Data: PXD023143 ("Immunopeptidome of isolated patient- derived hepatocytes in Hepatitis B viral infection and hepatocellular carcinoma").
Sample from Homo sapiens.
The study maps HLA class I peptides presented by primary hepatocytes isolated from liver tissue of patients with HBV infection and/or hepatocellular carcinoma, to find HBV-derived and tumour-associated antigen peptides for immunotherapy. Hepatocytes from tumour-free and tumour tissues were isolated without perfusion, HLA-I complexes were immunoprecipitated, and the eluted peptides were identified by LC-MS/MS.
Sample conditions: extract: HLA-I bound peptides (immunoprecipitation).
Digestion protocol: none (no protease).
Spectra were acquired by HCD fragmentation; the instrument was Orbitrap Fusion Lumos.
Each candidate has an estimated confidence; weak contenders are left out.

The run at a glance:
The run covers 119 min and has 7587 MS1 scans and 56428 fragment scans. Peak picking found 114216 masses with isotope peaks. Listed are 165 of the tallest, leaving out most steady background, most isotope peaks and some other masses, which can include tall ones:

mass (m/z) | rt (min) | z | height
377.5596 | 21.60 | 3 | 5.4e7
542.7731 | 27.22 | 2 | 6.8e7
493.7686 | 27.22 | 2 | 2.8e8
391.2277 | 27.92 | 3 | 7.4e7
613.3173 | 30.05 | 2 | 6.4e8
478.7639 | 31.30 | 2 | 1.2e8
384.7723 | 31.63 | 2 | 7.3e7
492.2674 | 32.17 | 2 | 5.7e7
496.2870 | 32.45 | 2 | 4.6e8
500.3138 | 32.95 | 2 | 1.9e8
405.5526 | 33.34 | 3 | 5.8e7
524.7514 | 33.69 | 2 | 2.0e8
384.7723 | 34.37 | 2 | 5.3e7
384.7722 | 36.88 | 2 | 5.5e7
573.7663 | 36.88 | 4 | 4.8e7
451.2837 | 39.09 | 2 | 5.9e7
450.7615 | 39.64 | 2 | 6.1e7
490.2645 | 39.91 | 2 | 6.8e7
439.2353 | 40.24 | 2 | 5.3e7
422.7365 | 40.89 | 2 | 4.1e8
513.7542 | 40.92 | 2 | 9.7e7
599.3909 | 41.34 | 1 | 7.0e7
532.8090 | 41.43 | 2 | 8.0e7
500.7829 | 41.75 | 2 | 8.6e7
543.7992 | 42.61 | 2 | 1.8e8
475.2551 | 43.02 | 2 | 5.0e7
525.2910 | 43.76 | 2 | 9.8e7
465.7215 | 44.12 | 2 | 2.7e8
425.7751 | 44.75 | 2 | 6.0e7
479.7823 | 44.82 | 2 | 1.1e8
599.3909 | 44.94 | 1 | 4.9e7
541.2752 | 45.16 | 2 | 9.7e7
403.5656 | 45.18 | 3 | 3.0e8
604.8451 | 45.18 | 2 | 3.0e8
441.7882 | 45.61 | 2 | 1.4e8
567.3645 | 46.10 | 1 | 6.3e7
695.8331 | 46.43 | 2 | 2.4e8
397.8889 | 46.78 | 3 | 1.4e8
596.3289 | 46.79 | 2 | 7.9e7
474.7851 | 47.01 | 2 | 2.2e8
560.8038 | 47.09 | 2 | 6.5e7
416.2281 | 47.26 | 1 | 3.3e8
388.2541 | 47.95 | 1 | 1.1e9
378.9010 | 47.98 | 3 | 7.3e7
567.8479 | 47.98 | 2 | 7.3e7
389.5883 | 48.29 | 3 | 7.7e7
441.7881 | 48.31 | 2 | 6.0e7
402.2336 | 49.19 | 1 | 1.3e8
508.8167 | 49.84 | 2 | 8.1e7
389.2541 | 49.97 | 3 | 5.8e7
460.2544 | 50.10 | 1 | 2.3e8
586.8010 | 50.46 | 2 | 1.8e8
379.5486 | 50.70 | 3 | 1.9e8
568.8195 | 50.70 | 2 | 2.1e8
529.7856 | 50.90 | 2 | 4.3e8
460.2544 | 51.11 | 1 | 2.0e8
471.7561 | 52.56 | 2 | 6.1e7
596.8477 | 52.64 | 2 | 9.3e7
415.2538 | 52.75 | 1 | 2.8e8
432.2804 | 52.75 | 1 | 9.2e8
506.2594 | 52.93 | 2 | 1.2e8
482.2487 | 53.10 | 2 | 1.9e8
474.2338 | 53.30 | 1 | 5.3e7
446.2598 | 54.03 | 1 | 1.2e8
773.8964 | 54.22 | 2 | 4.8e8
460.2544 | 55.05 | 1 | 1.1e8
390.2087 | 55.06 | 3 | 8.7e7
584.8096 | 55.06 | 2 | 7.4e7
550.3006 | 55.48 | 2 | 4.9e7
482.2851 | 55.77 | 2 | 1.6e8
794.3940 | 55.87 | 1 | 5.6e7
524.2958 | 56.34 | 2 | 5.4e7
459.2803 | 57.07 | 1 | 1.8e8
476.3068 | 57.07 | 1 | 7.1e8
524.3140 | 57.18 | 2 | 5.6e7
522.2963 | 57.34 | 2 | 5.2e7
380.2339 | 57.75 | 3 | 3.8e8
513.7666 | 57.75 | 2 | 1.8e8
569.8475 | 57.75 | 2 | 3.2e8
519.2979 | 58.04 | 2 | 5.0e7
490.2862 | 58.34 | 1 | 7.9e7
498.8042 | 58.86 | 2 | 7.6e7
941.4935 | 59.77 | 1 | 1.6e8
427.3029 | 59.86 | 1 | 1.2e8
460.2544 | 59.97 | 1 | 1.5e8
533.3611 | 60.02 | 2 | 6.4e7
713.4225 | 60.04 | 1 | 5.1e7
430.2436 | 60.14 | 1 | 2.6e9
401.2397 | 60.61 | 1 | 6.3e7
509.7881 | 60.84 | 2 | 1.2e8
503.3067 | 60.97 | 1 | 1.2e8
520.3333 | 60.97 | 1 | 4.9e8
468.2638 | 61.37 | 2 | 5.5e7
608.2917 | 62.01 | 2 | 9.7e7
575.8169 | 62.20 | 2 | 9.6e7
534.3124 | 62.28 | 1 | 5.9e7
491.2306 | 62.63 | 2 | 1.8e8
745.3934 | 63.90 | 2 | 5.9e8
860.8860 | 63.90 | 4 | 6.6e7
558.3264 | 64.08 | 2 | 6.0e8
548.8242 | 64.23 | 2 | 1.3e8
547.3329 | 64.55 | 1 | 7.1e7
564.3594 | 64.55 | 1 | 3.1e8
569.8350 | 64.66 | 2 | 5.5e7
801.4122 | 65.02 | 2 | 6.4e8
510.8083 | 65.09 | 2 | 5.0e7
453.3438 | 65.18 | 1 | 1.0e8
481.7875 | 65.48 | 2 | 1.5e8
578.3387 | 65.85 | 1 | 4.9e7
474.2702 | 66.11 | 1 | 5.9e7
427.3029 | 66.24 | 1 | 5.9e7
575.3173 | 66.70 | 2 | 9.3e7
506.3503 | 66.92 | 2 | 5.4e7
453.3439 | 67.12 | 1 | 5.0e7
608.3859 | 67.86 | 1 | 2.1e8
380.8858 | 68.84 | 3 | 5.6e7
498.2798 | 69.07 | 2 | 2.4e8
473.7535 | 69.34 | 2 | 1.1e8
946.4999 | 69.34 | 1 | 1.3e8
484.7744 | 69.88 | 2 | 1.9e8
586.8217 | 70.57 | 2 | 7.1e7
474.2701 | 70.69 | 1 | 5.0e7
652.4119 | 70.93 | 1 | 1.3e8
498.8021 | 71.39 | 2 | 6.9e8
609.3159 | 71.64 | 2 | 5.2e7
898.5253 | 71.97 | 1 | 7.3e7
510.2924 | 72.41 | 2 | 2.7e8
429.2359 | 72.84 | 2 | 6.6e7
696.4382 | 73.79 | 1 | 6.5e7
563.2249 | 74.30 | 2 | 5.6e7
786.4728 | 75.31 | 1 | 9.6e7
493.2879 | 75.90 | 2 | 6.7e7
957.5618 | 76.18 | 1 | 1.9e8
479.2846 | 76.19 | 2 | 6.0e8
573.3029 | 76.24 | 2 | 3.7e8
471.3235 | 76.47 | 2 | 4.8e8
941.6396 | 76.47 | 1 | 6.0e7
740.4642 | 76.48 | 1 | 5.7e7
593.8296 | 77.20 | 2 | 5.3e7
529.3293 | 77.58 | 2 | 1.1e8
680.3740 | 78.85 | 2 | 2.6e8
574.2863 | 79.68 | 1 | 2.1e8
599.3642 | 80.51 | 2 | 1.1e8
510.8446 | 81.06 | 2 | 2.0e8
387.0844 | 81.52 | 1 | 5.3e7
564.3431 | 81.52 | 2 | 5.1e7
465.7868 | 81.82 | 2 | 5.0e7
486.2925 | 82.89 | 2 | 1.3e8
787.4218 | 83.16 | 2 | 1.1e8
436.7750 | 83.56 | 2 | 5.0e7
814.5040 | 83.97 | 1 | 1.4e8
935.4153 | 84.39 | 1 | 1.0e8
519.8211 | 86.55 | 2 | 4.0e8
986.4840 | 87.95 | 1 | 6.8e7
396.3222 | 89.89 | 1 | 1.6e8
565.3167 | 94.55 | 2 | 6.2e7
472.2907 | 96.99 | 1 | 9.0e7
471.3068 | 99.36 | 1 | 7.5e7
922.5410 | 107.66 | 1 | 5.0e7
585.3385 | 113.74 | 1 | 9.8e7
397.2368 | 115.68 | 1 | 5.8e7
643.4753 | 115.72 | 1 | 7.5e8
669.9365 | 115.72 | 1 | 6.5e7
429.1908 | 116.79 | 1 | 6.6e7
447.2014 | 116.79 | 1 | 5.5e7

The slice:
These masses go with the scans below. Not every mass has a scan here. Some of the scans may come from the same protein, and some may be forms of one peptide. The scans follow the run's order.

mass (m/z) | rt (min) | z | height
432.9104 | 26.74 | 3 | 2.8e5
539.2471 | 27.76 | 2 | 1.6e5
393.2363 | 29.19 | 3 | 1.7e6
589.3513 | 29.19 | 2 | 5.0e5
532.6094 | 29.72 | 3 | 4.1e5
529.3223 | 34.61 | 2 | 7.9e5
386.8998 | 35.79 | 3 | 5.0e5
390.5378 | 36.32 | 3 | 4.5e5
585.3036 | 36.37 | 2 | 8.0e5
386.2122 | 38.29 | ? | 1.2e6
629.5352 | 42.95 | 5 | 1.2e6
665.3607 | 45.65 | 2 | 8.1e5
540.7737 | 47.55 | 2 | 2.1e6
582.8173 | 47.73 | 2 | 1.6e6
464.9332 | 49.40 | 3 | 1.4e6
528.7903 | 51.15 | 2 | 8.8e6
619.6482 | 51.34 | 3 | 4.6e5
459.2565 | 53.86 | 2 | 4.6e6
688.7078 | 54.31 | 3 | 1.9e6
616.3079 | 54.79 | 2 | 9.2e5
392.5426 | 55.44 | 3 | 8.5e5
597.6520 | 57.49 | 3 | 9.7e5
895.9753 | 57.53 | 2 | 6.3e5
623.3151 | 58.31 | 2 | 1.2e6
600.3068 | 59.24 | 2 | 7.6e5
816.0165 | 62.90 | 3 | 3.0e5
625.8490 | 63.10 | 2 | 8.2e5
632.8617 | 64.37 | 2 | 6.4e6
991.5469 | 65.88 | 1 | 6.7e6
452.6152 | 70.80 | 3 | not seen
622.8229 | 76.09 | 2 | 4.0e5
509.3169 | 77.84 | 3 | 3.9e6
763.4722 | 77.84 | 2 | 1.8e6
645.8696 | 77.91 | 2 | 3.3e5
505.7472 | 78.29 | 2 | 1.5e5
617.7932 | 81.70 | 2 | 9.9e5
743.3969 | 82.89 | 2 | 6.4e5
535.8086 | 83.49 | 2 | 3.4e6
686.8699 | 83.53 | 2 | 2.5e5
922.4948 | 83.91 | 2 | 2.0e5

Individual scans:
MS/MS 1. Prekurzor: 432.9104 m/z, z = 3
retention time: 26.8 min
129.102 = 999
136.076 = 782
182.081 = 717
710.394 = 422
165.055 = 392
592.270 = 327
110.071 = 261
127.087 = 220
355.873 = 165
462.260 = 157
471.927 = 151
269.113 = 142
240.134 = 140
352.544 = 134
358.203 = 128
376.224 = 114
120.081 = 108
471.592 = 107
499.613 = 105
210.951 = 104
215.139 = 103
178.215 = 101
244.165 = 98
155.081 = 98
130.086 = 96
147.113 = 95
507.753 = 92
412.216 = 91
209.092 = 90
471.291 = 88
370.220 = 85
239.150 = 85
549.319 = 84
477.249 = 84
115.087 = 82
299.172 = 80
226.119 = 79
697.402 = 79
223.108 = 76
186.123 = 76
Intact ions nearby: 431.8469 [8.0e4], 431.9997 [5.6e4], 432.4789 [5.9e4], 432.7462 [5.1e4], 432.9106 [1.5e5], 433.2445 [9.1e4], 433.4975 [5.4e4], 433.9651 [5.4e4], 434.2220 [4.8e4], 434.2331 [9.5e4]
Assigned peaks:
182.081  y1
269.113  y2
471.291  b8²⁺
239.150  b2-H2O
240.134  b2-NH3
120.081  b2-H2O²⁺
549.319  b10-H2O²⁺
136.076  imm Y
Sequence: KQKSVKEISSY
ID confidence: 90%

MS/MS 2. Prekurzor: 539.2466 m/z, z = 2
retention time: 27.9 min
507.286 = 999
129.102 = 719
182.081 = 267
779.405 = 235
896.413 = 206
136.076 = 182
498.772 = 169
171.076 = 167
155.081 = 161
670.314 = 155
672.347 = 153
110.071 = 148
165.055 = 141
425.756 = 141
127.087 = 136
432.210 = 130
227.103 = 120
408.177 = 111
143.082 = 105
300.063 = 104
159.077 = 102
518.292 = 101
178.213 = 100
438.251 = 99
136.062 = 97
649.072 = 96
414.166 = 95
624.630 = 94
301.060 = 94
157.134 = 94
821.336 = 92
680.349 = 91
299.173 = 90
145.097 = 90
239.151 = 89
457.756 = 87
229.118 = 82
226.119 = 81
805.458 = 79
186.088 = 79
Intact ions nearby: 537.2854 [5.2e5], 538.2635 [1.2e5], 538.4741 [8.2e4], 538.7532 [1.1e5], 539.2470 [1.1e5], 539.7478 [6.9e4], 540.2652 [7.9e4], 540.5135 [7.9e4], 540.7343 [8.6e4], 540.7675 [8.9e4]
Assigned peaks:
182.081  y1
408.177  y3
821.336  y7
670.314  b6
896.413  b8
239.151  b2-H2O
226.119  b4-H2O²⁺
136.076  imm Y
Sequence: KQPDNSPEY
ID confidence: 90%

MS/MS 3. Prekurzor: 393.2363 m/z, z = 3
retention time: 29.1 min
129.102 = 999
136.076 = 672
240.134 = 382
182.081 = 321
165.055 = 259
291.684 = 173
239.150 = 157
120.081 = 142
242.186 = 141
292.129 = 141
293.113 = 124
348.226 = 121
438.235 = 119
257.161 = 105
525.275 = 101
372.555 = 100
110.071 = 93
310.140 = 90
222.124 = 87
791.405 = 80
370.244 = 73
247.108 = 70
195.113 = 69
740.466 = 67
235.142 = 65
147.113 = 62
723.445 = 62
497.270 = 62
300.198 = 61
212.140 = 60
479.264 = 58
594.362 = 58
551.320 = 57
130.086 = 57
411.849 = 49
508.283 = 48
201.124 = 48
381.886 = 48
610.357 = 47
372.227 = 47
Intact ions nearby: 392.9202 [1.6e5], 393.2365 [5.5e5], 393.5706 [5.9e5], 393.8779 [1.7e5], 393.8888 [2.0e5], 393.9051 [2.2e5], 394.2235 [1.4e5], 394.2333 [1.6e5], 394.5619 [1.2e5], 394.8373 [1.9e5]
Assigned peaks:
182.081  y1
310.140  y2
438.235  y3
551.320  y4
257.161  b2
740.466  b6
292.129  y2-H2O
293.113  y2-NH3
239.150  b2-H2O
240.134  b2-NH3
120.081  b2-H2O²⁺
497.270  b4-NH3
610.357  b5-NH3
723.445  b6-NH3
242.186  internal-LK
370.244  internal-LKQ
136.076  imm Y
Sequence: KQKELLKQY
ID confidence: 99%

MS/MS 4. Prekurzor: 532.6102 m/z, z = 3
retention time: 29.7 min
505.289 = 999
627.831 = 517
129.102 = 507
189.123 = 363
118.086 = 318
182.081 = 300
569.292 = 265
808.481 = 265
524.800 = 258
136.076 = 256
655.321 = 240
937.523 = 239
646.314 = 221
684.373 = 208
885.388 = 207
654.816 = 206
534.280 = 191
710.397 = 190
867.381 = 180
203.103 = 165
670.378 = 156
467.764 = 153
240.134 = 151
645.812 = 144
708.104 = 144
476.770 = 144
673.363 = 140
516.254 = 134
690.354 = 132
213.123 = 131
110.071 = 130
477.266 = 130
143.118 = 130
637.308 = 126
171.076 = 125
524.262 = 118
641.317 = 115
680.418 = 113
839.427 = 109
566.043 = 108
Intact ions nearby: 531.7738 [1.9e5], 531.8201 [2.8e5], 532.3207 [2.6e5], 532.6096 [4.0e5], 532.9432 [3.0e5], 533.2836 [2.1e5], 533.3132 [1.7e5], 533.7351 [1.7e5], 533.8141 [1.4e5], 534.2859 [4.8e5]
Assigned peaks:
118.086  y1
189.123  y2
203.103  b2
654.816  b13²⁺
645.812  b13-H2O²⁺
646.314  b13-NH3²⁺
655.321  b13²⁺ 13C
Sequence: TTEKTSKDTSASAVAV
ID confidence: 90%

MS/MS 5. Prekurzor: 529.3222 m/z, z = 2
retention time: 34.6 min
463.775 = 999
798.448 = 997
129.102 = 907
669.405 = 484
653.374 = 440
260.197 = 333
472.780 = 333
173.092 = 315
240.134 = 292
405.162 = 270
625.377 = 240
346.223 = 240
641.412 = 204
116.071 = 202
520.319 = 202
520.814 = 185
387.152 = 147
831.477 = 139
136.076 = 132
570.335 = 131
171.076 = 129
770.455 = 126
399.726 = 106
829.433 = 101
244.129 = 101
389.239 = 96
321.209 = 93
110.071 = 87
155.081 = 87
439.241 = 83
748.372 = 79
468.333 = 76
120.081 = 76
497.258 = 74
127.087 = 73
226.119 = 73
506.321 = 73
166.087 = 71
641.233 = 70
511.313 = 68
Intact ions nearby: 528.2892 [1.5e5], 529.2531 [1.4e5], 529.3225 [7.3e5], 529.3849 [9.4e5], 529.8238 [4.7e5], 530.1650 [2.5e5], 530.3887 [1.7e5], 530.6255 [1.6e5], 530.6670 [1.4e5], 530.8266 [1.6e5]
Assigned peaks:
260.197  y2
389.239  y3
570.335  b5
669.405  b6
798.448  b7
399.726  b7²⁺
463.775  b8²⁺
439.241  b4-H2O
641.412  a6
770.455  a7
520.319  parent-H2O²⁺
520.814  parent-NH3²⁺
244.129  internal-DK
Sequence: RDKGLVEKL
ID confidence: 80%
Other contenders: another sequence or form (20%)

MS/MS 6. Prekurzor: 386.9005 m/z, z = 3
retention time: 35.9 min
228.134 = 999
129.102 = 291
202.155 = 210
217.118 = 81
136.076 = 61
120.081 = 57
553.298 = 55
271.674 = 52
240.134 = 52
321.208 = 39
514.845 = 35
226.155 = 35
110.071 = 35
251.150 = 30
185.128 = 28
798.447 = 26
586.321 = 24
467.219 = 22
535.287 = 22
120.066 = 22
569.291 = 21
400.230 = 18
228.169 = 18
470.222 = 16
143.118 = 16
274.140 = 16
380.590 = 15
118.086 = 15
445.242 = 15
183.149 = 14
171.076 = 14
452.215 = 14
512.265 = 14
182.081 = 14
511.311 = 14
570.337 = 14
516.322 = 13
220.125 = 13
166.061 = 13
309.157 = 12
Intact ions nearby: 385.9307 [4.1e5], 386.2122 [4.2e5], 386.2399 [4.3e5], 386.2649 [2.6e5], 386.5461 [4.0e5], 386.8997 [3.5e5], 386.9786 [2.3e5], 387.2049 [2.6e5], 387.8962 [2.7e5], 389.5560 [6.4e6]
Assigned peaks:
120.066  y1
400.230  b3
570.337  b5
798.447  b7
220.125  b4-H2O²⁺
511.311  b9-H2O²⁺
Sequence: RDKGLVEKLT
ID confidence: 60%
Other contenders: another sequence or form (40%)

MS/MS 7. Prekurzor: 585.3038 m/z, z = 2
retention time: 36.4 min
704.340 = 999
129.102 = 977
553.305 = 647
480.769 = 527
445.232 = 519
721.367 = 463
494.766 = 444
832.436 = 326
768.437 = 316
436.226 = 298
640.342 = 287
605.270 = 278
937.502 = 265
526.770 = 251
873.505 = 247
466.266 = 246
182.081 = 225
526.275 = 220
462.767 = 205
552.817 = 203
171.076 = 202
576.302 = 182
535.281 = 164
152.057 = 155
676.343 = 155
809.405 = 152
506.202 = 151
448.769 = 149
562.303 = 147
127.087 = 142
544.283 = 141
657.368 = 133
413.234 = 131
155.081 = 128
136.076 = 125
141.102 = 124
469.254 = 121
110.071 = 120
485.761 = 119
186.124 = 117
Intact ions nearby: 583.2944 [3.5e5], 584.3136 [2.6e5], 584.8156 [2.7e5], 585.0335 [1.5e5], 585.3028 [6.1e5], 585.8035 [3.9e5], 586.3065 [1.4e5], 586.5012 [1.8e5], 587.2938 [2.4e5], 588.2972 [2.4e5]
Assigned peaks:
182.081  y1
466.266  y4
506.202  b4
605.270  b5
704.340  b6
832.436  b7
445.232  b8²⁺
494.766  b9²⁺
640.342  b6-CH4SO
768.437  b7-CH4SO
436.226  b8-H2O²⁺
485.761  b9-H2O²⁺
676.343  a6
553.305  parent-CH4SO²⁺
576.302  parent-H2O²⁺
136.076  imm Y
Sequence: RM[Oxidation]SDVVKGVY
ID confidence: 99%

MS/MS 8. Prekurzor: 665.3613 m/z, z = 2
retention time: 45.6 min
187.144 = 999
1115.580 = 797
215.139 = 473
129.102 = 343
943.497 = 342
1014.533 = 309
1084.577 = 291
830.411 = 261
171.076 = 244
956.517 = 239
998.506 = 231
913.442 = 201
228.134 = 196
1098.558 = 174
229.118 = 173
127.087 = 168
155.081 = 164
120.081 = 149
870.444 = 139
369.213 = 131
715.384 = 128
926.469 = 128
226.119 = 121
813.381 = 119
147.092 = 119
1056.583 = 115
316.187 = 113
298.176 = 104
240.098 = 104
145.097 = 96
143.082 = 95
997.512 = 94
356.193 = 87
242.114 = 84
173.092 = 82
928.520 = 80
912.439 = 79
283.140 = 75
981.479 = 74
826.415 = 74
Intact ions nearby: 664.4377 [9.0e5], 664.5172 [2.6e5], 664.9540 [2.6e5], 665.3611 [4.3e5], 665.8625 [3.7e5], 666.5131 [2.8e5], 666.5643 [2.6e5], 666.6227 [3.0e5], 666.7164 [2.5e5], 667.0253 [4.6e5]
Assigned peaks:
715.384  y6
830.411  y7
943.497  y8
1014.533  y9
1115.580  y10
215.139  b2
316.187  b3
956.517  b9
1084.577  b10
228.134  y2-H2O
229.118  y2-NH3
356.193  y3-H2O
813.381  y7-NH3
926.469  y8-NH3
997.512  y9-NH3
1098.558  y10-NH3
298.176  b3-H2O
369.213  b4-H2O
187.144  a2
928.520  a9
1056.583  a10
145.097  internal-TA-CO
155.081  internal-TA-H2O
173.092  internal-TA
Sequence: TLTALDRGQQQV
ID confidence: 99%

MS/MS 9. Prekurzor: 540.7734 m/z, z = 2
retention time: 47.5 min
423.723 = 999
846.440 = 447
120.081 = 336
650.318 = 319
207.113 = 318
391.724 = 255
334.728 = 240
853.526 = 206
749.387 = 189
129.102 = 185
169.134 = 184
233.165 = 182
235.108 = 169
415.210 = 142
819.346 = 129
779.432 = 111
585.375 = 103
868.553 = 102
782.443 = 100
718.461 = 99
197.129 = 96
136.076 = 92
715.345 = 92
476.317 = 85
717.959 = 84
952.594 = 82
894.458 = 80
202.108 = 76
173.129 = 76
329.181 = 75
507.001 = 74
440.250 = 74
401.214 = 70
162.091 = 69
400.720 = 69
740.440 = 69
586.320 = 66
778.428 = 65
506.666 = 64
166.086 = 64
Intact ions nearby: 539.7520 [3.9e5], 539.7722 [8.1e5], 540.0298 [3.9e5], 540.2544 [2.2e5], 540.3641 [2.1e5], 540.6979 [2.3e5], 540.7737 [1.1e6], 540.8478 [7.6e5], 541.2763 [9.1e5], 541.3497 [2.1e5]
Assigned peaks:
650.318  y5
749.387  y6
846.440  y7
423.723  y7²⁺
235.108  b2
586.320  y5-CH4SO
782.443  y7-CH4SO
391.724  y7-CH4SO²⁺
415.210  y7-NH3²⁺
207.113  a2
169.134  internal-PV-CO
197.129  internal-PV
440.250  internal-PVDK
715.345  internal-PVDKM[Oxidation]Q
120.081  imm F
Sequence: FSPVDKM[Oxidation]QL
ID confidence: 90%

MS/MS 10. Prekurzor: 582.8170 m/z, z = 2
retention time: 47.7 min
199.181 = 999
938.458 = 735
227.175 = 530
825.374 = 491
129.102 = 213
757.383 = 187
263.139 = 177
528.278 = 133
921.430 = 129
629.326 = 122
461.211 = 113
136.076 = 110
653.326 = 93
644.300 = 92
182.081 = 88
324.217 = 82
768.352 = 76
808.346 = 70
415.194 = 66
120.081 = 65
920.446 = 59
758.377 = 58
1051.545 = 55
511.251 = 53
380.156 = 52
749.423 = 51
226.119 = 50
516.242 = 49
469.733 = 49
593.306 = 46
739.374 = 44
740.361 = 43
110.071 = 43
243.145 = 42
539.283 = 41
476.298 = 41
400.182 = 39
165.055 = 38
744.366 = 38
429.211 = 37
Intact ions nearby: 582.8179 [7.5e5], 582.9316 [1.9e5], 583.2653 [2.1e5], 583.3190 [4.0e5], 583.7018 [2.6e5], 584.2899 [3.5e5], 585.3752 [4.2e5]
Assigned peaks:
182.081  y1
539.283  y4
653.326  y5
768.352  y6
825.374  y7
938.458  y8
469.733  y8²⁺
1051.545  y9
227.175  b2
808.346  y7-NH3
920.446  y8-H2O
921.430  y8-NH3
199.181  a2
243.145  internal-NK
400.182  internal-IGDN
415.194  internal-GDNK
136.076  imm Y
Sequence: IIIGDNKTQY
ID confidence: 99%

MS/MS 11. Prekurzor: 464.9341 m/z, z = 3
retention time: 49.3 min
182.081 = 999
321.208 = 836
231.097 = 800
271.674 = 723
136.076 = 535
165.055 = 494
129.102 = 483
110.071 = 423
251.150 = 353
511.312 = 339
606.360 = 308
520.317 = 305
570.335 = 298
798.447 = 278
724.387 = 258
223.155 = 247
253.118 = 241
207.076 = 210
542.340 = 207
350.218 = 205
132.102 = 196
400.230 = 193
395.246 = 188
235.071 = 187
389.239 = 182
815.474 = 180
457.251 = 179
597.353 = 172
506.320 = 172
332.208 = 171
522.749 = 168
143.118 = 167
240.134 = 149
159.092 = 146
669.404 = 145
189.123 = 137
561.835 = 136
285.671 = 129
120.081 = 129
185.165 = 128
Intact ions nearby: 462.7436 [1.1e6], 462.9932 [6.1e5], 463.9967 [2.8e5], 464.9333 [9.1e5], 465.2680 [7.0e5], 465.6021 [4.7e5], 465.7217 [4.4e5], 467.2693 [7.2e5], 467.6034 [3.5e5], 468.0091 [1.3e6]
Assigned peaks:
182.081  y1
253.118  y2
724.387  y6
400.230  b3
457.251  b4
570.335  b5
285.671  b5²⁺
669.404  b6
798.447  b7
520.317  b9²⁺
606.360  b11²⁺
511.312  b9-H2O²⁺
561.835  b10-H2O²⁺
597.353  b11-H2O²⁺
542.340  a5
136.076  imm Y
Sequence: RDKGLVEKLTAY
ID confidence: 99%

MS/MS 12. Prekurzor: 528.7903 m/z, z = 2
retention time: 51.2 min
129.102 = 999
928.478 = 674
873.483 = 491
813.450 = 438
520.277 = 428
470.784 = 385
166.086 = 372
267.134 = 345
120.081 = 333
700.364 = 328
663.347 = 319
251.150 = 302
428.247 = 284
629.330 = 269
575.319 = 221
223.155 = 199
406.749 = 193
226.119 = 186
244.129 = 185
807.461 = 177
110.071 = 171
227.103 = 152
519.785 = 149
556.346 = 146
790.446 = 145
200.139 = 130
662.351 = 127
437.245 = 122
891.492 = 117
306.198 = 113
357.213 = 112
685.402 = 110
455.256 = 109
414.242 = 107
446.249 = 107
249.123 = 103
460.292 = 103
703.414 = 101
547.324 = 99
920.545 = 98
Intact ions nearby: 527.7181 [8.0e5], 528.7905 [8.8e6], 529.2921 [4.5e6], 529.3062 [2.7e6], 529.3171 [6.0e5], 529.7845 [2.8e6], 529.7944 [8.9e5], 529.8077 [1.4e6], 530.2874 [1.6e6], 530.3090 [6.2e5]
Assigned peaks:
166.086  y1
267.134  y2
629.330  y5
700.364  y6
813.450  y7
928.478  y8
244.129  b2
357.213  b3
428.247  b4
556.346  b5
703.414  b6
790.446  b7
891.492  b8
446.249  b8²⁺
249.123  y2-H2O
226.119  b2-H2O
227.103  b2-NH3
685.402  b6-H2O
873.483  b8-H2O
437.245  b8-H2O²⁺
519.785  parent-H2O²⁺
520.277  parent-NH3²⁺
200.139  internal-AK
460.292  internal-LAKF
120.081  imm F
Sequence: KDLAKFSTF
ID confidence: 99%

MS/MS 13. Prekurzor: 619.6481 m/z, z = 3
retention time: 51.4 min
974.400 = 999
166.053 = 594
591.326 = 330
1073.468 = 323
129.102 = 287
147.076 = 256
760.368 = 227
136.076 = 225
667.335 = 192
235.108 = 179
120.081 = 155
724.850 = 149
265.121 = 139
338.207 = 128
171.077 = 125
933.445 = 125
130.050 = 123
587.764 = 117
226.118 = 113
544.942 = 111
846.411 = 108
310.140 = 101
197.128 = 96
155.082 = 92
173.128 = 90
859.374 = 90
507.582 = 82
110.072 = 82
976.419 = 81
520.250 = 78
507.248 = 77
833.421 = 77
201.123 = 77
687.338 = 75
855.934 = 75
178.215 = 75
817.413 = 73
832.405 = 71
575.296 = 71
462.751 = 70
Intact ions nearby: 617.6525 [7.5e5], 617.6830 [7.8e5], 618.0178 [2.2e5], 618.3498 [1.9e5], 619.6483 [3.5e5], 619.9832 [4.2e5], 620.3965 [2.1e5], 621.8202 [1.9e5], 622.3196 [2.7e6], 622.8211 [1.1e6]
Assigned peaks:
147.076  y1
310.140  y2
462.751  y7²⁺
667.335  y11²⁺
724.850  y12²⁺
760.368  y13²⁺
544.942  y14³⁺
338.207  b3
846.411  b8
933.445  b9
855.934  b15²⁺
130.050  y1-NH3
507.248  b5-NH3
197.128  a2
110.072  imm H
120.081  imm F
136.076  imm Y
Sequence: [Gln->pyro-Glu]-QLLADHANSPNKKFYQ
ID confidence: 90%

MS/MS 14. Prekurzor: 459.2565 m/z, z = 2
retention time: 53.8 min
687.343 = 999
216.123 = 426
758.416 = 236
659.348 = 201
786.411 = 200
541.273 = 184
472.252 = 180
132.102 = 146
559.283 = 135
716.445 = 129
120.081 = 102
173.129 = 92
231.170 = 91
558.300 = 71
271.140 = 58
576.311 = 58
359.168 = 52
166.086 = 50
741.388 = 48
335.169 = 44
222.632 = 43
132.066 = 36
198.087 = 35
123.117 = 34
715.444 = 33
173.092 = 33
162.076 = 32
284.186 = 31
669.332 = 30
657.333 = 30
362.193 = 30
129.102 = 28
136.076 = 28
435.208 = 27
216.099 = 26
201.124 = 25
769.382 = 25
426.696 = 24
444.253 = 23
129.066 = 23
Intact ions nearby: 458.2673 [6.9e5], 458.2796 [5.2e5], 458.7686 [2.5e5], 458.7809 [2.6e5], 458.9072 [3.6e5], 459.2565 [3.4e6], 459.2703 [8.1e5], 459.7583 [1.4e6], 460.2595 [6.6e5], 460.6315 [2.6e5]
Assigned peaks:
132.102  y1
231.170  y2
359.168  b3
472.252  b4
559.283  b5
687.343  b6
786.411  b7
541.273  b5-H2O
271.140  b5-H2O²⁺
669.332  b6-H2O
335.169  b6-H2O²⁺
769.382  b7-NH3
444.253  a4
659.348  a6
758.416  a7
173.129  internal-SL-CO
198.087  internal-SQ-H2O
201.124  internal-SL
216.099  internal-SQ
Sequence: RDSLSQVL
ID confidence: 99%

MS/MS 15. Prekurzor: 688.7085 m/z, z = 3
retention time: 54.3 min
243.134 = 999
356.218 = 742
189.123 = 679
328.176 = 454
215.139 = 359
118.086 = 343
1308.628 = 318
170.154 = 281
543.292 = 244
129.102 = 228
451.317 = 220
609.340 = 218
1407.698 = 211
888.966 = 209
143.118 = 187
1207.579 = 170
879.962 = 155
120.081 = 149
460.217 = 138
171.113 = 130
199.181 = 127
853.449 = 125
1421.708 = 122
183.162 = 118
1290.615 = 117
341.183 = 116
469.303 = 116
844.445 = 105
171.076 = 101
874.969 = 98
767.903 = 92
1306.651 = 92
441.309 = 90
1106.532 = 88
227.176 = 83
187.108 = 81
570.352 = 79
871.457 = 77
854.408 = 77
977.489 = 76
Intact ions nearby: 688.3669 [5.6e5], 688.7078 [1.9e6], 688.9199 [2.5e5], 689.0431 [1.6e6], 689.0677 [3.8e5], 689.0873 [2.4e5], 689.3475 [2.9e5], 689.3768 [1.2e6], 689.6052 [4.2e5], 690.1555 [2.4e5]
Relative to scan 4, the neutral mass is about 468.29 Da heavier. The peaks in common include that scan's y1 and y2. Shifted by that mass, divided by the ion's charge: that scan's b13²⁺ to 888.966 (b17²⁺ here).
Assigned peaks:
118.086  y1
189.123  y2
243.134  b2
356.218  b3
469.303  b4
570.352  b5
853.449  b16²⁺
888.966  b17²⁺
171.113  y2-H2O
844.445  b16-H2O²⁺
879.962  b17-H2O²⁺
215.139  a2
441.309  a4
199.181  internal-II-CO
227.176  internal-II
Sequence: LEIITTEKTSKDTSASAVAV
ID confidence: 90%

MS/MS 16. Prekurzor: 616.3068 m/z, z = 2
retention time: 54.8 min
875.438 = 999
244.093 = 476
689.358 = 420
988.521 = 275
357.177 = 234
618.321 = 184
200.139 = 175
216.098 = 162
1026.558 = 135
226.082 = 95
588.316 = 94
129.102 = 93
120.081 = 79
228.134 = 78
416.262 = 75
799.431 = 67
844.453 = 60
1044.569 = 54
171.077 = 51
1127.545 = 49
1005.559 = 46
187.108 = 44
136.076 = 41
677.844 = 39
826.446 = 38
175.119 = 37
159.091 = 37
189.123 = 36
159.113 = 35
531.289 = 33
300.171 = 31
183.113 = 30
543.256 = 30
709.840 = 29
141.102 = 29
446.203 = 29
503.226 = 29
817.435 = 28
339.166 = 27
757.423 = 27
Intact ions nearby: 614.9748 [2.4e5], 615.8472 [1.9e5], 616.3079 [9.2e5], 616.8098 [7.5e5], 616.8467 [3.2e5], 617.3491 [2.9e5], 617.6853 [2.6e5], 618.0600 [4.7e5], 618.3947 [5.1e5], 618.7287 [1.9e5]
Assigned peaks:
175.119  y1
416.262  y3
531.289  y4
618.321  y5
689.358  y6
875.438  y7
988.521  y8
244.093  b2
357.177  b3
543.256  b4
226.082  b2-H2O
339.166  b3-H2O
216.098  a2
300.171  internal-IW
159.091  imm W
Sequence: NEIWASDQIR
ID confidence: 99%

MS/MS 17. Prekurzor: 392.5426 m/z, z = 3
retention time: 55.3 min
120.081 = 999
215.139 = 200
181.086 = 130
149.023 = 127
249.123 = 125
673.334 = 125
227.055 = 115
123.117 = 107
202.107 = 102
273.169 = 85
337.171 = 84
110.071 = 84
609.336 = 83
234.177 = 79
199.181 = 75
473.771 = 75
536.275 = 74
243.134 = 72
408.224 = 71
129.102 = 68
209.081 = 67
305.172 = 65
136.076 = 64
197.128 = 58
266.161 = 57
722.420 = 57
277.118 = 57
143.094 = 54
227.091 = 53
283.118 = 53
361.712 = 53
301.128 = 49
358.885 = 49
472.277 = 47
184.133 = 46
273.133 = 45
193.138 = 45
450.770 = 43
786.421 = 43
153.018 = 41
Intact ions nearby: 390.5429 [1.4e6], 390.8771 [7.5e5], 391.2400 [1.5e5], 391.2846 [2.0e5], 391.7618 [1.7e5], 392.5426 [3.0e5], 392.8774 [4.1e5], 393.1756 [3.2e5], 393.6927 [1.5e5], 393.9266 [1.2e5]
Assigned peaks:
536.275  y4
673.334  y5
337.171  y5²⁺
786.421  y6
277.118  b2
215.139  y2-CH4SO
472.277  y4-CH4SO
609.336  y5-CH4SO
305.172  y5-CH4SO²⁺
722.420  y6-CH4SO
249.123  a2
243.134  internal-EL
266.161  internal-HK
110.071  imm H
120.081  imm F
Sequence: FELLHKEM[Oxidation]L
ID confidence: 99%

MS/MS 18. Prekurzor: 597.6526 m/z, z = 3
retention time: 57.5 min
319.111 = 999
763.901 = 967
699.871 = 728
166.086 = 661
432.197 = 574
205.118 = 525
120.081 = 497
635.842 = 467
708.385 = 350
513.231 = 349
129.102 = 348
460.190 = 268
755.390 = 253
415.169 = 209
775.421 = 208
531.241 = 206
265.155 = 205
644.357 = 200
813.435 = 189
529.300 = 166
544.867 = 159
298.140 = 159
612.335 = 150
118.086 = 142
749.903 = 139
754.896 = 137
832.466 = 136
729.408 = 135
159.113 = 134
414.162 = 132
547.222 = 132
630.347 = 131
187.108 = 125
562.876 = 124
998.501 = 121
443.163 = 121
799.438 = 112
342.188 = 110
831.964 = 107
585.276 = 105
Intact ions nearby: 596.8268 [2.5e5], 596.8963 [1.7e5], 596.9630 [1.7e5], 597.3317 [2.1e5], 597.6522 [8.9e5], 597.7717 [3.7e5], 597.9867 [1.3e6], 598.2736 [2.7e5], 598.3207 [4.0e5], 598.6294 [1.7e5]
Assigned peaks:
166.086  y1
265.155  y2
529.300  b5
630.347  b6
635.842  b12²⁺
699.871  b13²⁺
763.901  b14²⁺
813.435  b15²⁺
298.140  b3-NH3
612.335  b6-H2O
342.188  b7-H2O²⁺
754.896  b14-H2O²⁺
755.390  b14-NH3²⁺
120.081  imm F
Sequence: KDATLTALDRGQQQVF
ID confidence: 90%

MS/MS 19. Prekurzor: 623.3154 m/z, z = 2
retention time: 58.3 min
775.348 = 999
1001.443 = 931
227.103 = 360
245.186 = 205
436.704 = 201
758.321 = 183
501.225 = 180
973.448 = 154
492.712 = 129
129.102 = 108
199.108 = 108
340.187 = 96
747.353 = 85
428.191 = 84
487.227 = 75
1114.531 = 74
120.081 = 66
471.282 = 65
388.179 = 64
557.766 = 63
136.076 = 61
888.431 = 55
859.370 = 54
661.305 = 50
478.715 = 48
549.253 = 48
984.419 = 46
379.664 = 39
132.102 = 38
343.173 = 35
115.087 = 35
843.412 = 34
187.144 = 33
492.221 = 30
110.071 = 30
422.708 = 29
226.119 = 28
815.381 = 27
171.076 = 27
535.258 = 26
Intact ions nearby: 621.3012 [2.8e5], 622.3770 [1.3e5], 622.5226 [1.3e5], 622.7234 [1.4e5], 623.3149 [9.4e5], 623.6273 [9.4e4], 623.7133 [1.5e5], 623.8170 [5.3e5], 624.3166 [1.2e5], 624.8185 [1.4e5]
Assigned peaks:
132.102  y1
245.186  y2
471.282  y4
343.173  b3
661.305  b7
775.348  b8
388.179  b8²⁺
436.704  b9²⁺
1001.443  b10
501.225  b10²⁺
1114.531  b11
557.766  b11²⁺
758.321  b8-NH3
379.664  b8-NH3²⁺
428.191  b9-NH3²⁺
984.419  b10-NH3
492.221  b10-H2O²⁺
492.712  b10-NH3²⁺
549.253  b11-NH3²⁺
747.353  a8
973.448  a10
199.108  internal-PE-CO
227.103  internal-PE
340.187  internal-PEL
120.081  imm F
Sequence: GERFGGGNPELL
ID confidence: 99%

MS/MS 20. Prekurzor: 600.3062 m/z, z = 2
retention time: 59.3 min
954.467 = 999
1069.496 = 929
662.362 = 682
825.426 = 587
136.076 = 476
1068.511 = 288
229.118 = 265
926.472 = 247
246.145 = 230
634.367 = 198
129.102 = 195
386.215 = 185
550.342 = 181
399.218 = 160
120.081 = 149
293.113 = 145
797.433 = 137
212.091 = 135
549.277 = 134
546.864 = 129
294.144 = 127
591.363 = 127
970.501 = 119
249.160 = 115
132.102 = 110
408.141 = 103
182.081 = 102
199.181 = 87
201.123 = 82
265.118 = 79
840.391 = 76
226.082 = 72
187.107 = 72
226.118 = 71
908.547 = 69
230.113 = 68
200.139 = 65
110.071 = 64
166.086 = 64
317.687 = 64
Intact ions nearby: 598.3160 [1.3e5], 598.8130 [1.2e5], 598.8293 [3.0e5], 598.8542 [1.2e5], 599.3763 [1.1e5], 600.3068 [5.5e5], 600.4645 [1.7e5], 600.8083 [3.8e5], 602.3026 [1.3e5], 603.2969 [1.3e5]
Assigned peaks:
132.102  y1
246.145  y2
970.501  y7
230.113  b2
386.215  b3
549.277  b4
662.362  b5
825.426  b6
954.467  b7
1068.511  b8
229.118  y2-NH3
634.367  a5
797.433  a6
926.472  a7
265.118  internal-YE-CO
293.113  internal-YE
136.076  imm Y
Sequence: TQRYLYENL
ID confidence: 99%

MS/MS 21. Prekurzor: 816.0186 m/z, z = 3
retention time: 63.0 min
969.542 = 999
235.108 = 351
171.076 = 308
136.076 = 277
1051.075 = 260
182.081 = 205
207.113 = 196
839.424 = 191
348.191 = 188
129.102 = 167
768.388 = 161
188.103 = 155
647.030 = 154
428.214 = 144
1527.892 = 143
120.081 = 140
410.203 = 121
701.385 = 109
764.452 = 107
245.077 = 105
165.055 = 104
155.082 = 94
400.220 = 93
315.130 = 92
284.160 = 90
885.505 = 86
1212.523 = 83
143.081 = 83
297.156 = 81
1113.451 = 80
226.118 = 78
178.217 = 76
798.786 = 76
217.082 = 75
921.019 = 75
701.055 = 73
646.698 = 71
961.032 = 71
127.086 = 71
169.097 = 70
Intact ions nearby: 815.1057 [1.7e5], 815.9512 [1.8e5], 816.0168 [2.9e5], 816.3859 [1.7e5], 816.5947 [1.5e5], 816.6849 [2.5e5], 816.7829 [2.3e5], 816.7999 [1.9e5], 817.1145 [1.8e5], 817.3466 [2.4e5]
Assigned peaks: none
Sequence: unknown

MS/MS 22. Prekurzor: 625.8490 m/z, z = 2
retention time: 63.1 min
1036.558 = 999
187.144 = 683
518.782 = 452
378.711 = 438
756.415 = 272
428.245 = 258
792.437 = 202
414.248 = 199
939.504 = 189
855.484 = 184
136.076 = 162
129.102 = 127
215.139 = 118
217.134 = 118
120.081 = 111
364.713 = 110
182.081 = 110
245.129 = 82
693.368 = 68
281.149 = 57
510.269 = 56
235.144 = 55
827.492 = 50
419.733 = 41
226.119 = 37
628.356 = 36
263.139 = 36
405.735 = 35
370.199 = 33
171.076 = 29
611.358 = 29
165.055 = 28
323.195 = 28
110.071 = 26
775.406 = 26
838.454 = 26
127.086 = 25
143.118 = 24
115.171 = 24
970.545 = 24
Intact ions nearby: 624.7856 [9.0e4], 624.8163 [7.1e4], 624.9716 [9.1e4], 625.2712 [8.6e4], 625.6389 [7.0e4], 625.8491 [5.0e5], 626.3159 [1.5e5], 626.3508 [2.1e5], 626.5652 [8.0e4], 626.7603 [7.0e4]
Assigned peaks:
182.081  y1
281.149  y2
693.368  y5
792.437  y6
939.504  y7
1036.558  y8
518.782  y8²⁺
215.139  b2
970.545  b8
263.139  y2-H2O
775.406  y6-NH3
510.269  y8-NH3²⁺
187.144  a2
217.134  internal-PF-CO
245.129  internal-PF
628.356  internal-PFVRQ
756.415  internal-PFVRQQ
120.081  imm F
136.076  imm Y
Sequence: TIPFVRQQVY
ID confidence: 99%

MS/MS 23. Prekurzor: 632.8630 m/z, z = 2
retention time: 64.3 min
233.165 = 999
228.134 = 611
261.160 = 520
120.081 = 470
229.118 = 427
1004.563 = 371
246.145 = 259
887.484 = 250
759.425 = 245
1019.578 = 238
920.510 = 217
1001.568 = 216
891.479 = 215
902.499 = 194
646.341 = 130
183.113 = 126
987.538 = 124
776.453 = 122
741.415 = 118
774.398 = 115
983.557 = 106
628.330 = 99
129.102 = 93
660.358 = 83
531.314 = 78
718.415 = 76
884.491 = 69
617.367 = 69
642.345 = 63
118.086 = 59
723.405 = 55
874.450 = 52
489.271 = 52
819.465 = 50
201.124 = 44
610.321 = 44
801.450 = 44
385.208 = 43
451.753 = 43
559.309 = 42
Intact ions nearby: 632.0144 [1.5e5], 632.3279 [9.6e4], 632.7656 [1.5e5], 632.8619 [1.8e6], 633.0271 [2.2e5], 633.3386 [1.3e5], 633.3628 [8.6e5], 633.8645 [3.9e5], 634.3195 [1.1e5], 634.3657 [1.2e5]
Assigned peaks:
118.086  y1
246.145  y2
776.453  y7
891.479  y8
1004.563  y9
261.160  b2
489.271  b4
617.367  b5
718.415  b6
819.465  b7
920.510  b8
1019.578  b9
228.134  y2-H2O
229.118  y2-NH3
759.425  y7-NH3
874.450  y8-NH3
987.538  y9-NH3
801.450  b7-H2O
902.499  b8-H2O
451.753  b8-H2O²⁺
1001.568  b9-H2O
233.165  a2
183.113  internal-TV-H2O
201.124  internal-TV
120.081  imm F
Sequence: FLIDKTTTVQV
ID confidence: 99%

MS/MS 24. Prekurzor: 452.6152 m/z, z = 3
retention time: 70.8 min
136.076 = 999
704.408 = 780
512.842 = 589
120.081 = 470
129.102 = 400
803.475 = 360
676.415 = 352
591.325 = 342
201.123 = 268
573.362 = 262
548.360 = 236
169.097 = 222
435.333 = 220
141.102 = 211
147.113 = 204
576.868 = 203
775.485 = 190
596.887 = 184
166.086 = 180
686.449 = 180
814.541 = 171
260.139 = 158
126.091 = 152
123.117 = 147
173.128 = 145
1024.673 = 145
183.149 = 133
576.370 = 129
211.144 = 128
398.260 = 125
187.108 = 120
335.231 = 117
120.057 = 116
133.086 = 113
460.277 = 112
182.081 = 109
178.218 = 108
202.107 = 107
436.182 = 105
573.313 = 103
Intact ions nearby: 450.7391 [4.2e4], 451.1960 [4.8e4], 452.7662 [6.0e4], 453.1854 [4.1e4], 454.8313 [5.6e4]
Assigned peaks:
147.113  y1
173.128  y3²⁺
460.277  y4
573.362  y5
686.449  y6
814.541  y7
1024.673  y9
512.842  y9²⁺
548.360  y10²⁺
596.887  y11²⁺
398.260  y11³⁺
129.102  y1-H2O
136.076  imm Y
Sequence: YPAPLKIIDVVK
ID confidence: 99%

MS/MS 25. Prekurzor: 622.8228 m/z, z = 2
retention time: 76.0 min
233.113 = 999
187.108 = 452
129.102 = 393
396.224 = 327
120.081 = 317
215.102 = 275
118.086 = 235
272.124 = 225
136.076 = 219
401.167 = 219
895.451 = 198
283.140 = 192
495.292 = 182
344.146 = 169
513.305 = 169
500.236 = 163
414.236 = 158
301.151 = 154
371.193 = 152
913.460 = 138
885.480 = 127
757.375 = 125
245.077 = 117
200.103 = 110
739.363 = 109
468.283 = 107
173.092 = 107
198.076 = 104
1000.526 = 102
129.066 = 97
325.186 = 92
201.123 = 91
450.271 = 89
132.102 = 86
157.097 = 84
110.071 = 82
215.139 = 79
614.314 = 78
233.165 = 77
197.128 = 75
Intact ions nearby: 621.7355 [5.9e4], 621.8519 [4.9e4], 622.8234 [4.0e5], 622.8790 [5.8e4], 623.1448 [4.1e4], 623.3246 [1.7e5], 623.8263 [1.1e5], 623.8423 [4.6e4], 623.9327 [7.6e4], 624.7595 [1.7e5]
Assigned peaks:
118.086  y1
233.113  y2
129.066  b2
200.103  b3
301.151  b4
414.236  b5
513.305  b6
757.375  b8
913.460  b10
215.102  y2-H2O
371.193  y4-H2O
283.140  b4-H2O
396.224  b5-H2O
495.292  b6-H2O
739.363  b8-H2O
895.451  b10-H2O
614.314  parent-NH3²⁺
129.102  internal-VG-CO
157.097  internal-VG
173.092  internal-AT
197.128  internal-TL-H2O
215.139  internal-TL
245.077  internal-DE
272.124  internal-GVD
344.146  internal-VDE
401.167  internal-DEVG
Sequence: GAATLVDEVGVDV
ID confidence: 99%

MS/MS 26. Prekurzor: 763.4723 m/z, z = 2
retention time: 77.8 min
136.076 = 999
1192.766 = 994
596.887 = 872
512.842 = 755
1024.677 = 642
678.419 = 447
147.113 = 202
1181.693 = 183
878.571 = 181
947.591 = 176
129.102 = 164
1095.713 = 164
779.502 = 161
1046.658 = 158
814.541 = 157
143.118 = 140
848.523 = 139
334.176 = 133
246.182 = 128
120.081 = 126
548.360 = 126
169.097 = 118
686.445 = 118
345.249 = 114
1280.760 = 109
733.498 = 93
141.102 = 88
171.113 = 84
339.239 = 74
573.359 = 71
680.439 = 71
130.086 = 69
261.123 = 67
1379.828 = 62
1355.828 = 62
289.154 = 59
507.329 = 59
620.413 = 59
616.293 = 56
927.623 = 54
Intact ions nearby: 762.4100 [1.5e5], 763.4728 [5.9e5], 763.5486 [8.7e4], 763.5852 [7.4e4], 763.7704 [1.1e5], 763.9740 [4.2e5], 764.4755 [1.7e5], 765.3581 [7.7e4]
Against scan 24, the neutral mass is about 170.11 Da heavier. The peaks in common include scan 24's y1, y5, y6, y7, y9, y9²⁺, y10²⁺ and y11²⁺.
Assigned peaks:
147.113  y1
246.182  y2
345.249  y3
573.359  y5
686.445  y6
814.541  y7
927.623  y8
1024.677  y9
512.842  y9²⁺
1095.713  y10
548.360  y10²⁺
1192.766  y11
596.887  y11²⁺
1355.828  y12
678.419  y12²⁺
171.113  b2
334.176  b3
1181.693  b11
1280.760  b12
1379.828  b13
129.102  y1-H2O
130.086  y1-NH3
143.118  a2
141.102  internal-PA-CO
169.097  internal-PA
261.123  internal-YP
339.239  internal-PLK
507.329  internal-PAPLK
620.413  internal-PAPLKI
680.439  internal-PLKIID
136.076  imm Y
Sequence: GLYPAPLKIIDVVK
ID confidence: 99%

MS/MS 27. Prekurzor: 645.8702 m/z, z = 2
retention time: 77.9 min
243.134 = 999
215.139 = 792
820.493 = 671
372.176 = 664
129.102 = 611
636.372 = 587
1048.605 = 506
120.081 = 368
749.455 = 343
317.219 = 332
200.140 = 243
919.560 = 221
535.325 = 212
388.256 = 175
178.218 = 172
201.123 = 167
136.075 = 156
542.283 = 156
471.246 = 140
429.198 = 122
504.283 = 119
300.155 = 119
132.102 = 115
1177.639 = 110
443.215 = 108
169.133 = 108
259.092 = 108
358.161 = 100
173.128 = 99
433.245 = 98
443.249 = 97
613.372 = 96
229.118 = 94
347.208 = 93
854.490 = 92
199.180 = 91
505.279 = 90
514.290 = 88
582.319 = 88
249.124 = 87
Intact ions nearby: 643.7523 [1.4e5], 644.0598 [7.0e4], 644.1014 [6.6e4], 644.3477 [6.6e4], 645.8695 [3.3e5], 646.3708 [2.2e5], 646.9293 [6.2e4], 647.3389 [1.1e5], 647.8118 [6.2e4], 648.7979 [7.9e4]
Assigned peaks:
132.102  y1
317.219  y3
388.256  y4
535.325  y5
636.372  y6
749.455  y7
820.493  y8
919.560  y9
1048.605  y10
1177.639  y11
243.134  b2
372.176  b3
471.246  b4
542.283  b5
215.139  a2
443.249  a4
514.290  a5
200.140  internal-AK
201.123  internal-EV-CO
229.118  internal-EV
249.124  internal-TF
259.092  internal-EE
300.155  internal-EVA
347.208  internal-FAK
358.161  internal-EEV
429.198  internal-EEVA
433.245  internal-AITF
120.081  imm F
Sequence: LEEVAITFAKGL
ID confidence: 99%

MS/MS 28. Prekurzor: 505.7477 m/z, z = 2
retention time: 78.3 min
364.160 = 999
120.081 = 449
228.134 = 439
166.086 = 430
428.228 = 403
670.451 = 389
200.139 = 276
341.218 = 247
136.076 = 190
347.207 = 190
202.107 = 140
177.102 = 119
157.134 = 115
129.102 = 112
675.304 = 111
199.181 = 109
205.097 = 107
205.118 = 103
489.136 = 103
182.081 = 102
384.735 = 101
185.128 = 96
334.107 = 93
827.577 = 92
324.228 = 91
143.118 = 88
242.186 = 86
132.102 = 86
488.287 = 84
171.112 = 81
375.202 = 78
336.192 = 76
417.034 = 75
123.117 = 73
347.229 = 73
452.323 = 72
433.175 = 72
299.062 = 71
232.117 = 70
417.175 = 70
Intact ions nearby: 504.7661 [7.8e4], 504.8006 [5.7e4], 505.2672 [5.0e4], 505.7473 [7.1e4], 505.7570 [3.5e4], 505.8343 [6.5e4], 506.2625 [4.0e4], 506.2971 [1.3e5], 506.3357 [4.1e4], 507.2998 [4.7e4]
Assigned peaks:
166.086  y1
336.192  y3
334.107  b3
433.175  b4
675.304  b6
120.081  imm F
Sequence: ADM[Oxidation]VIEAVF
ID confidence: 65%
Other contenders: another sequence or form (35%)

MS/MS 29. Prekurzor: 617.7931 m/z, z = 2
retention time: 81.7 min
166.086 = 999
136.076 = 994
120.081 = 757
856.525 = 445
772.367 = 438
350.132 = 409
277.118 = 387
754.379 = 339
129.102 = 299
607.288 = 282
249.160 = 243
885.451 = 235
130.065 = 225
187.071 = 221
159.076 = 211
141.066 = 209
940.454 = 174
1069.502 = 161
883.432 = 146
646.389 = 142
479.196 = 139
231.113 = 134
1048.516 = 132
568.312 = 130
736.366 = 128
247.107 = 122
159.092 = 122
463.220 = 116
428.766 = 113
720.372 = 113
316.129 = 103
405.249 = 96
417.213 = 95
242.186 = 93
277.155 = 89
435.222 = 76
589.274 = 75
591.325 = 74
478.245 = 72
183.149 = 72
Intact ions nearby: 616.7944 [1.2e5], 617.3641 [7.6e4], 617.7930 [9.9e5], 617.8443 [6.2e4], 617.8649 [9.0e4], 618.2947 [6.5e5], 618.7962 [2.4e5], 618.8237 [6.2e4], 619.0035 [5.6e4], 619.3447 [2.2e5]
Assigned peaks:
166.086  y1
772.367  y5
885.451  y6
1048.516  y7
187.071  b2
350.132  b3
463.220  b4
754.379  b6
940.454  b7
1069.502  b8
277.118  y2-H2O
736.366  b6-H2O
159.076  a2
435.222  a4
242.186  internal-IK
249.160  internal-YI-CO
277.155  internal-YI
316.129  internal-WE
405.249  internal-YIK
478.245  internal-KYW
479.196  internal-YWE
568.312  internal-YIKY
591.325  internal-IKYW
607.288  internal-KYWE
120.081  imm F
136.076  imm Y
159.092  imm W
Sequence: ADYIKYWEF
ID confidence: 99%

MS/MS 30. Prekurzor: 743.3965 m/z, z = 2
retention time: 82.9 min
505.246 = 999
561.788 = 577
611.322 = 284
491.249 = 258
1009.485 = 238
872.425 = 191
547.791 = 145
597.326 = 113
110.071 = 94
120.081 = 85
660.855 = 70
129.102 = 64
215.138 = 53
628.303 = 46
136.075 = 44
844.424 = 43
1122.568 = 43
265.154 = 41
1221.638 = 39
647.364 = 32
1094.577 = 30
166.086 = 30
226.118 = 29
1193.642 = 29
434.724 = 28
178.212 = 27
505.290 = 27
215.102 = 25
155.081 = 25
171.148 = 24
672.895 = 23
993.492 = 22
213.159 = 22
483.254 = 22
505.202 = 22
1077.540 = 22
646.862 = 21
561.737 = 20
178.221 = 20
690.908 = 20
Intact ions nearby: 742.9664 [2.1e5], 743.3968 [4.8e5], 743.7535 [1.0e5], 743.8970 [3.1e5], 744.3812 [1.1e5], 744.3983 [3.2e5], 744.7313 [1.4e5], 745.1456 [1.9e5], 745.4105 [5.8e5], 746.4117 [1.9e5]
Assigned peaks:
166.086  y1
265.154  y2
215.102  b2
628.303  b5
872.425  b7
1009.485  b8
505.246  b8²⁺
1122.568  b9
561.788  b9²⁺
1221.638  b10
611.322  b10²⁺
660.855  b11²⁺
1094.577  a9
1193.642  a10
213.159  internal-LV
110.071  imm H
120.081  imm F
Sequence: [Acetyl]-ATEQRPFHLVVF
ID confidence: 99%

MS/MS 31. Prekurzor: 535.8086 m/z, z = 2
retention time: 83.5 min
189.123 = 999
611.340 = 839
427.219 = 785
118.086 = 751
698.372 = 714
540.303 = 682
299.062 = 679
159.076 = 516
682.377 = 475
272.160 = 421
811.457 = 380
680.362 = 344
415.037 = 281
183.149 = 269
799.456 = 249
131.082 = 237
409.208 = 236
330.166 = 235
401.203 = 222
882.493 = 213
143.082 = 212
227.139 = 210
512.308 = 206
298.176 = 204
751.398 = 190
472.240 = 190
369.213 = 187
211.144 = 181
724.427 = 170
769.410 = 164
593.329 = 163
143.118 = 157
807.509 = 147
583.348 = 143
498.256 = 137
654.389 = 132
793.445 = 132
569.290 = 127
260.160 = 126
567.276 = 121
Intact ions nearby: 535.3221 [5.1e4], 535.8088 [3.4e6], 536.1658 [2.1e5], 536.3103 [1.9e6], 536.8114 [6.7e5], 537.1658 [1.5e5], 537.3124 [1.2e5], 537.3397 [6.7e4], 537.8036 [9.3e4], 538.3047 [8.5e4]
Assigned peaks:
118.086  y1
189.123  y2
260.160  y3
799.456  y8
159.076  b2
272.160  b3
369.213  b4
698.372  b7
811.457  b8
882.493  b9
680.362  b7-H2O
793.445  b8-H2O
131.082  a2
143.082  internal-AA
183.149  internal-LP-CO
211.144  internal-LP
298.176  internal-PIS
330.166  internal-ISE
401.203  internal-SEIA
427.219  internal-PISE
540.303  internal-PISEI
611.340  internal-PISEIA
Sequence: SALPISEIAAV
ID confidence: 99%

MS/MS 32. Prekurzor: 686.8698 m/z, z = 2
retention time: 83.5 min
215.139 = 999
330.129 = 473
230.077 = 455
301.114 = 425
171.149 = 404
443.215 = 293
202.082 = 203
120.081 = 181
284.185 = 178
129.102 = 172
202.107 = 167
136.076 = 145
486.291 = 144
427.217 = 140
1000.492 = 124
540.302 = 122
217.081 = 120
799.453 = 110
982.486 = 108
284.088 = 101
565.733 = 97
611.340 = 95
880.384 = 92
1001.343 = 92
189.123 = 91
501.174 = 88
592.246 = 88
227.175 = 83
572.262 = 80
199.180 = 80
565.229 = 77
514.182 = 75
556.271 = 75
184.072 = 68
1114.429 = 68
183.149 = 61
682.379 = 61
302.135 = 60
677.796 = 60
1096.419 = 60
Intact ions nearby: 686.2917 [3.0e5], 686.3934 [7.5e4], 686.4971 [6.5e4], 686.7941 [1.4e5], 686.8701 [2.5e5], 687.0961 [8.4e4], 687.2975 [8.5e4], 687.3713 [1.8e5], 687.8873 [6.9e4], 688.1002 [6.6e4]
Compared with scan 31, this peptide measures about 302.12 Da heavier. Recurring here: that scan's y2 and y8. Moved by the same mass: scan 31's b7 to 1000.492 (b10 here).
Assigned peaks:
189.123  y2
799.453  y8
202.082  b2
1000.492  b10
184.072  b2-H2O
556.271  b6-H2O
982.486  b10-H2O
Sequence: SNTSALPISEIAAV
ID confidence: 90%

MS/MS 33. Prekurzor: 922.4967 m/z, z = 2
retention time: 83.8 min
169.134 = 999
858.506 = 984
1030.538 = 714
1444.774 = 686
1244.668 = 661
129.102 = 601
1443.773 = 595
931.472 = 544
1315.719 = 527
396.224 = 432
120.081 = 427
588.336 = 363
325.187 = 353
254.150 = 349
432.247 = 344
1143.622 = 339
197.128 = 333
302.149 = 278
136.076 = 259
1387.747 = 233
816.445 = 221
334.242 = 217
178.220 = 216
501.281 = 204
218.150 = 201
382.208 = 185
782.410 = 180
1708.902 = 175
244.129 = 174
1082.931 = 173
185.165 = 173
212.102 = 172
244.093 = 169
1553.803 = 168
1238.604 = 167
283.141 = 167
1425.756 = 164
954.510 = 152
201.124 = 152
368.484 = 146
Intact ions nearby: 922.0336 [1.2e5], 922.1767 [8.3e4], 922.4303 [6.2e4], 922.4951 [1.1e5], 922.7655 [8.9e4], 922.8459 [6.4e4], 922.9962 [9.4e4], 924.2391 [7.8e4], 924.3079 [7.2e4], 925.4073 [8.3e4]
Assigned peaks:
218.150  y2
432.247  y4
588.336  y6
816.445  y8
931.472  y9
1030.538  y10
1143.622  y11
1244.668  y12
1315.719  y13
1443.773  y15
302.149  b3
129.102  y1-H2O
201.124  y2-NH3
1425.756  y15-H2O
169.134  internal-PV-CO
197.128  internal-PV
244.129  internal-AAT
254.150  internal-PVG
325.187  internal-PVGA
396.224  internal-PVGAA
120.081  imm F
1444.774  y15 13C
Sequence: GFPVGAATLVDEVGVDVAK
ID confidence: 99%

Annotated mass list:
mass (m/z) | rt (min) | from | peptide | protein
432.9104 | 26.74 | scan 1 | KQKSVKEISSY | SETX
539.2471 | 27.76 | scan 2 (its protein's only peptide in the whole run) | KQPDNSPEY | TRNAU1AP (rests on one peptide)
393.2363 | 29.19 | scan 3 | KQKELLKQY | ABCF1
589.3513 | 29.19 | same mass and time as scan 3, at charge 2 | KQKELLKQY | ABCF1
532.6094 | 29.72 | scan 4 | TTEKTSKDTSASAVAV | HADHA
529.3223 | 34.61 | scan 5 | RDKGLVEKL (uncertain) | HADHA, if the peptide is right
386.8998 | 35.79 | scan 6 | RDKGLVEKLT (uncertain) | HADHA, if the peptide is right
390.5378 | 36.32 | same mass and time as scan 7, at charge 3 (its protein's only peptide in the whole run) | RM[Oxidation]SDVVKGVY | LARP4 (rests on one peptide)
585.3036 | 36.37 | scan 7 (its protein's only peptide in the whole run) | RM[Oxidation]SDVVKGVY | LARP4 (rests on one peptide)
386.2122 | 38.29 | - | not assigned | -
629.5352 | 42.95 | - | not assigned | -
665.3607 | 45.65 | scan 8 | TLTALDRGQQQV | HADHA
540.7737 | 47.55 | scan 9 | FSPVDKM[Oxidation]QL | HADHA
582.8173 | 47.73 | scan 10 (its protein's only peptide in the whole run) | IIIGDNKTQY | HPF1 (rests on one peptide)
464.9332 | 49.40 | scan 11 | RDKGLVEKLTAY | HADHA
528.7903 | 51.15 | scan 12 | KDLAKFSTF | BLOC1S5
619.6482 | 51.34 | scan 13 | [Gln->pyro-Glu]-QLLADHANSPNKKFYQ | HADHA
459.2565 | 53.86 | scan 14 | RDSLSQVL | BLOC1S5
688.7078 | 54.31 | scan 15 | LEIITTEKTSKDTSASAVAV | HADHA
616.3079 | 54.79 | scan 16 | NEIWASDQIR | HADHA
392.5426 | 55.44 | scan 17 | FELLHKEM[Oxidation]L | DDB1
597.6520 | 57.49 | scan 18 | KDATLTALDRGQQQVF | HADHA
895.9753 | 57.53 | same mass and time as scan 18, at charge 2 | KDATLTALDRGQQQVF | HADHA
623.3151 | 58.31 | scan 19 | GERFGGGNPELL | HADHA
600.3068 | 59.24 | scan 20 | TQRYLYENL | SCCPDH
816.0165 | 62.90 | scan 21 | not assigned | -
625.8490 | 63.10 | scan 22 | TIPFVRQQVY | HADHA
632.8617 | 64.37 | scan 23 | FLIDKTTTVQV | SERPINA7
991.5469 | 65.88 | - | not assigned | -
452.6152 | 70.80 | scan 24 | YPAPLKIIDVVK | HADHA
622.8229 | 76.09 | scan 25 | GAATLVDEVGVDV | HADHA
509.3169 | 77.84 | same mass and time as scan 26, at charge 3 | GLYPAPLKIIDVVK | HADHA
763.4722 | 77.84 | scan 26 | GLYPAPLKIIDVVK | HADHA
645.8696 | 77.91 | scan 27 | LEEVAITFAKGL | HADHA
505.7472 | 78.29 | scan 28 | ADM[Oxidation]VIEAVF (uncertain) | HADHA, if the peptide is right
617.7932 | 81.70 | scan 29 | ADYIKYWEF | SETX
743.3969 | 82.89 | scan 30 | [Acetyl]-ATEQRPFHLVVF | SCCPDH
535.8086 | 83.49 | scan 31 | SALPISEIAAV | HADHA
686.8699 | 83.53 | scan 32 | SNTSALPISEIAAV | HADHA
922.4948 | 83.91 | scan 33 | GFPVGAATLVDEVGVDVAK | HADHA

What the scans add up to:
- Scans 1 and 29: 2 peptides of Probable helicase senataxin (SETX, Q7Z333). These scans cover residues 711-721 and 1782-1790 of its 2677 residues.
- Scans 4, 8, 9, 11, 13, 15, 16, 18, 19, 22, 24, 25, 26, 27, 31, 32 and 33: 17 peptides of Trifunctional enzyme subunit alpha, mitochondrial (HADHA, P40939). These scans cover residues 77-86, 240-251, 260-271, 274-283, 296-309, 390-405, 474-487, 500-528, 579-597, 608-619 and 748-763 of its 763 residues. Scans 5, 6 and 28 may belong here too.
- Scans 12 and 14: 2 peptides of Biogenesis of lysosome-related organelles complex 1 subunit 5 (BLOC1S5, Q8TDH9). These scans cover residues 99-106 and 179-187 of its 187 residues.
- Scans 20 and 30: 2 peptides of Saccharopine dehydrogenase-like oxidoreductase (SCCPDH, Q8NBX0). These scans cover residues 2-13 and 259-267 of its 429 residues.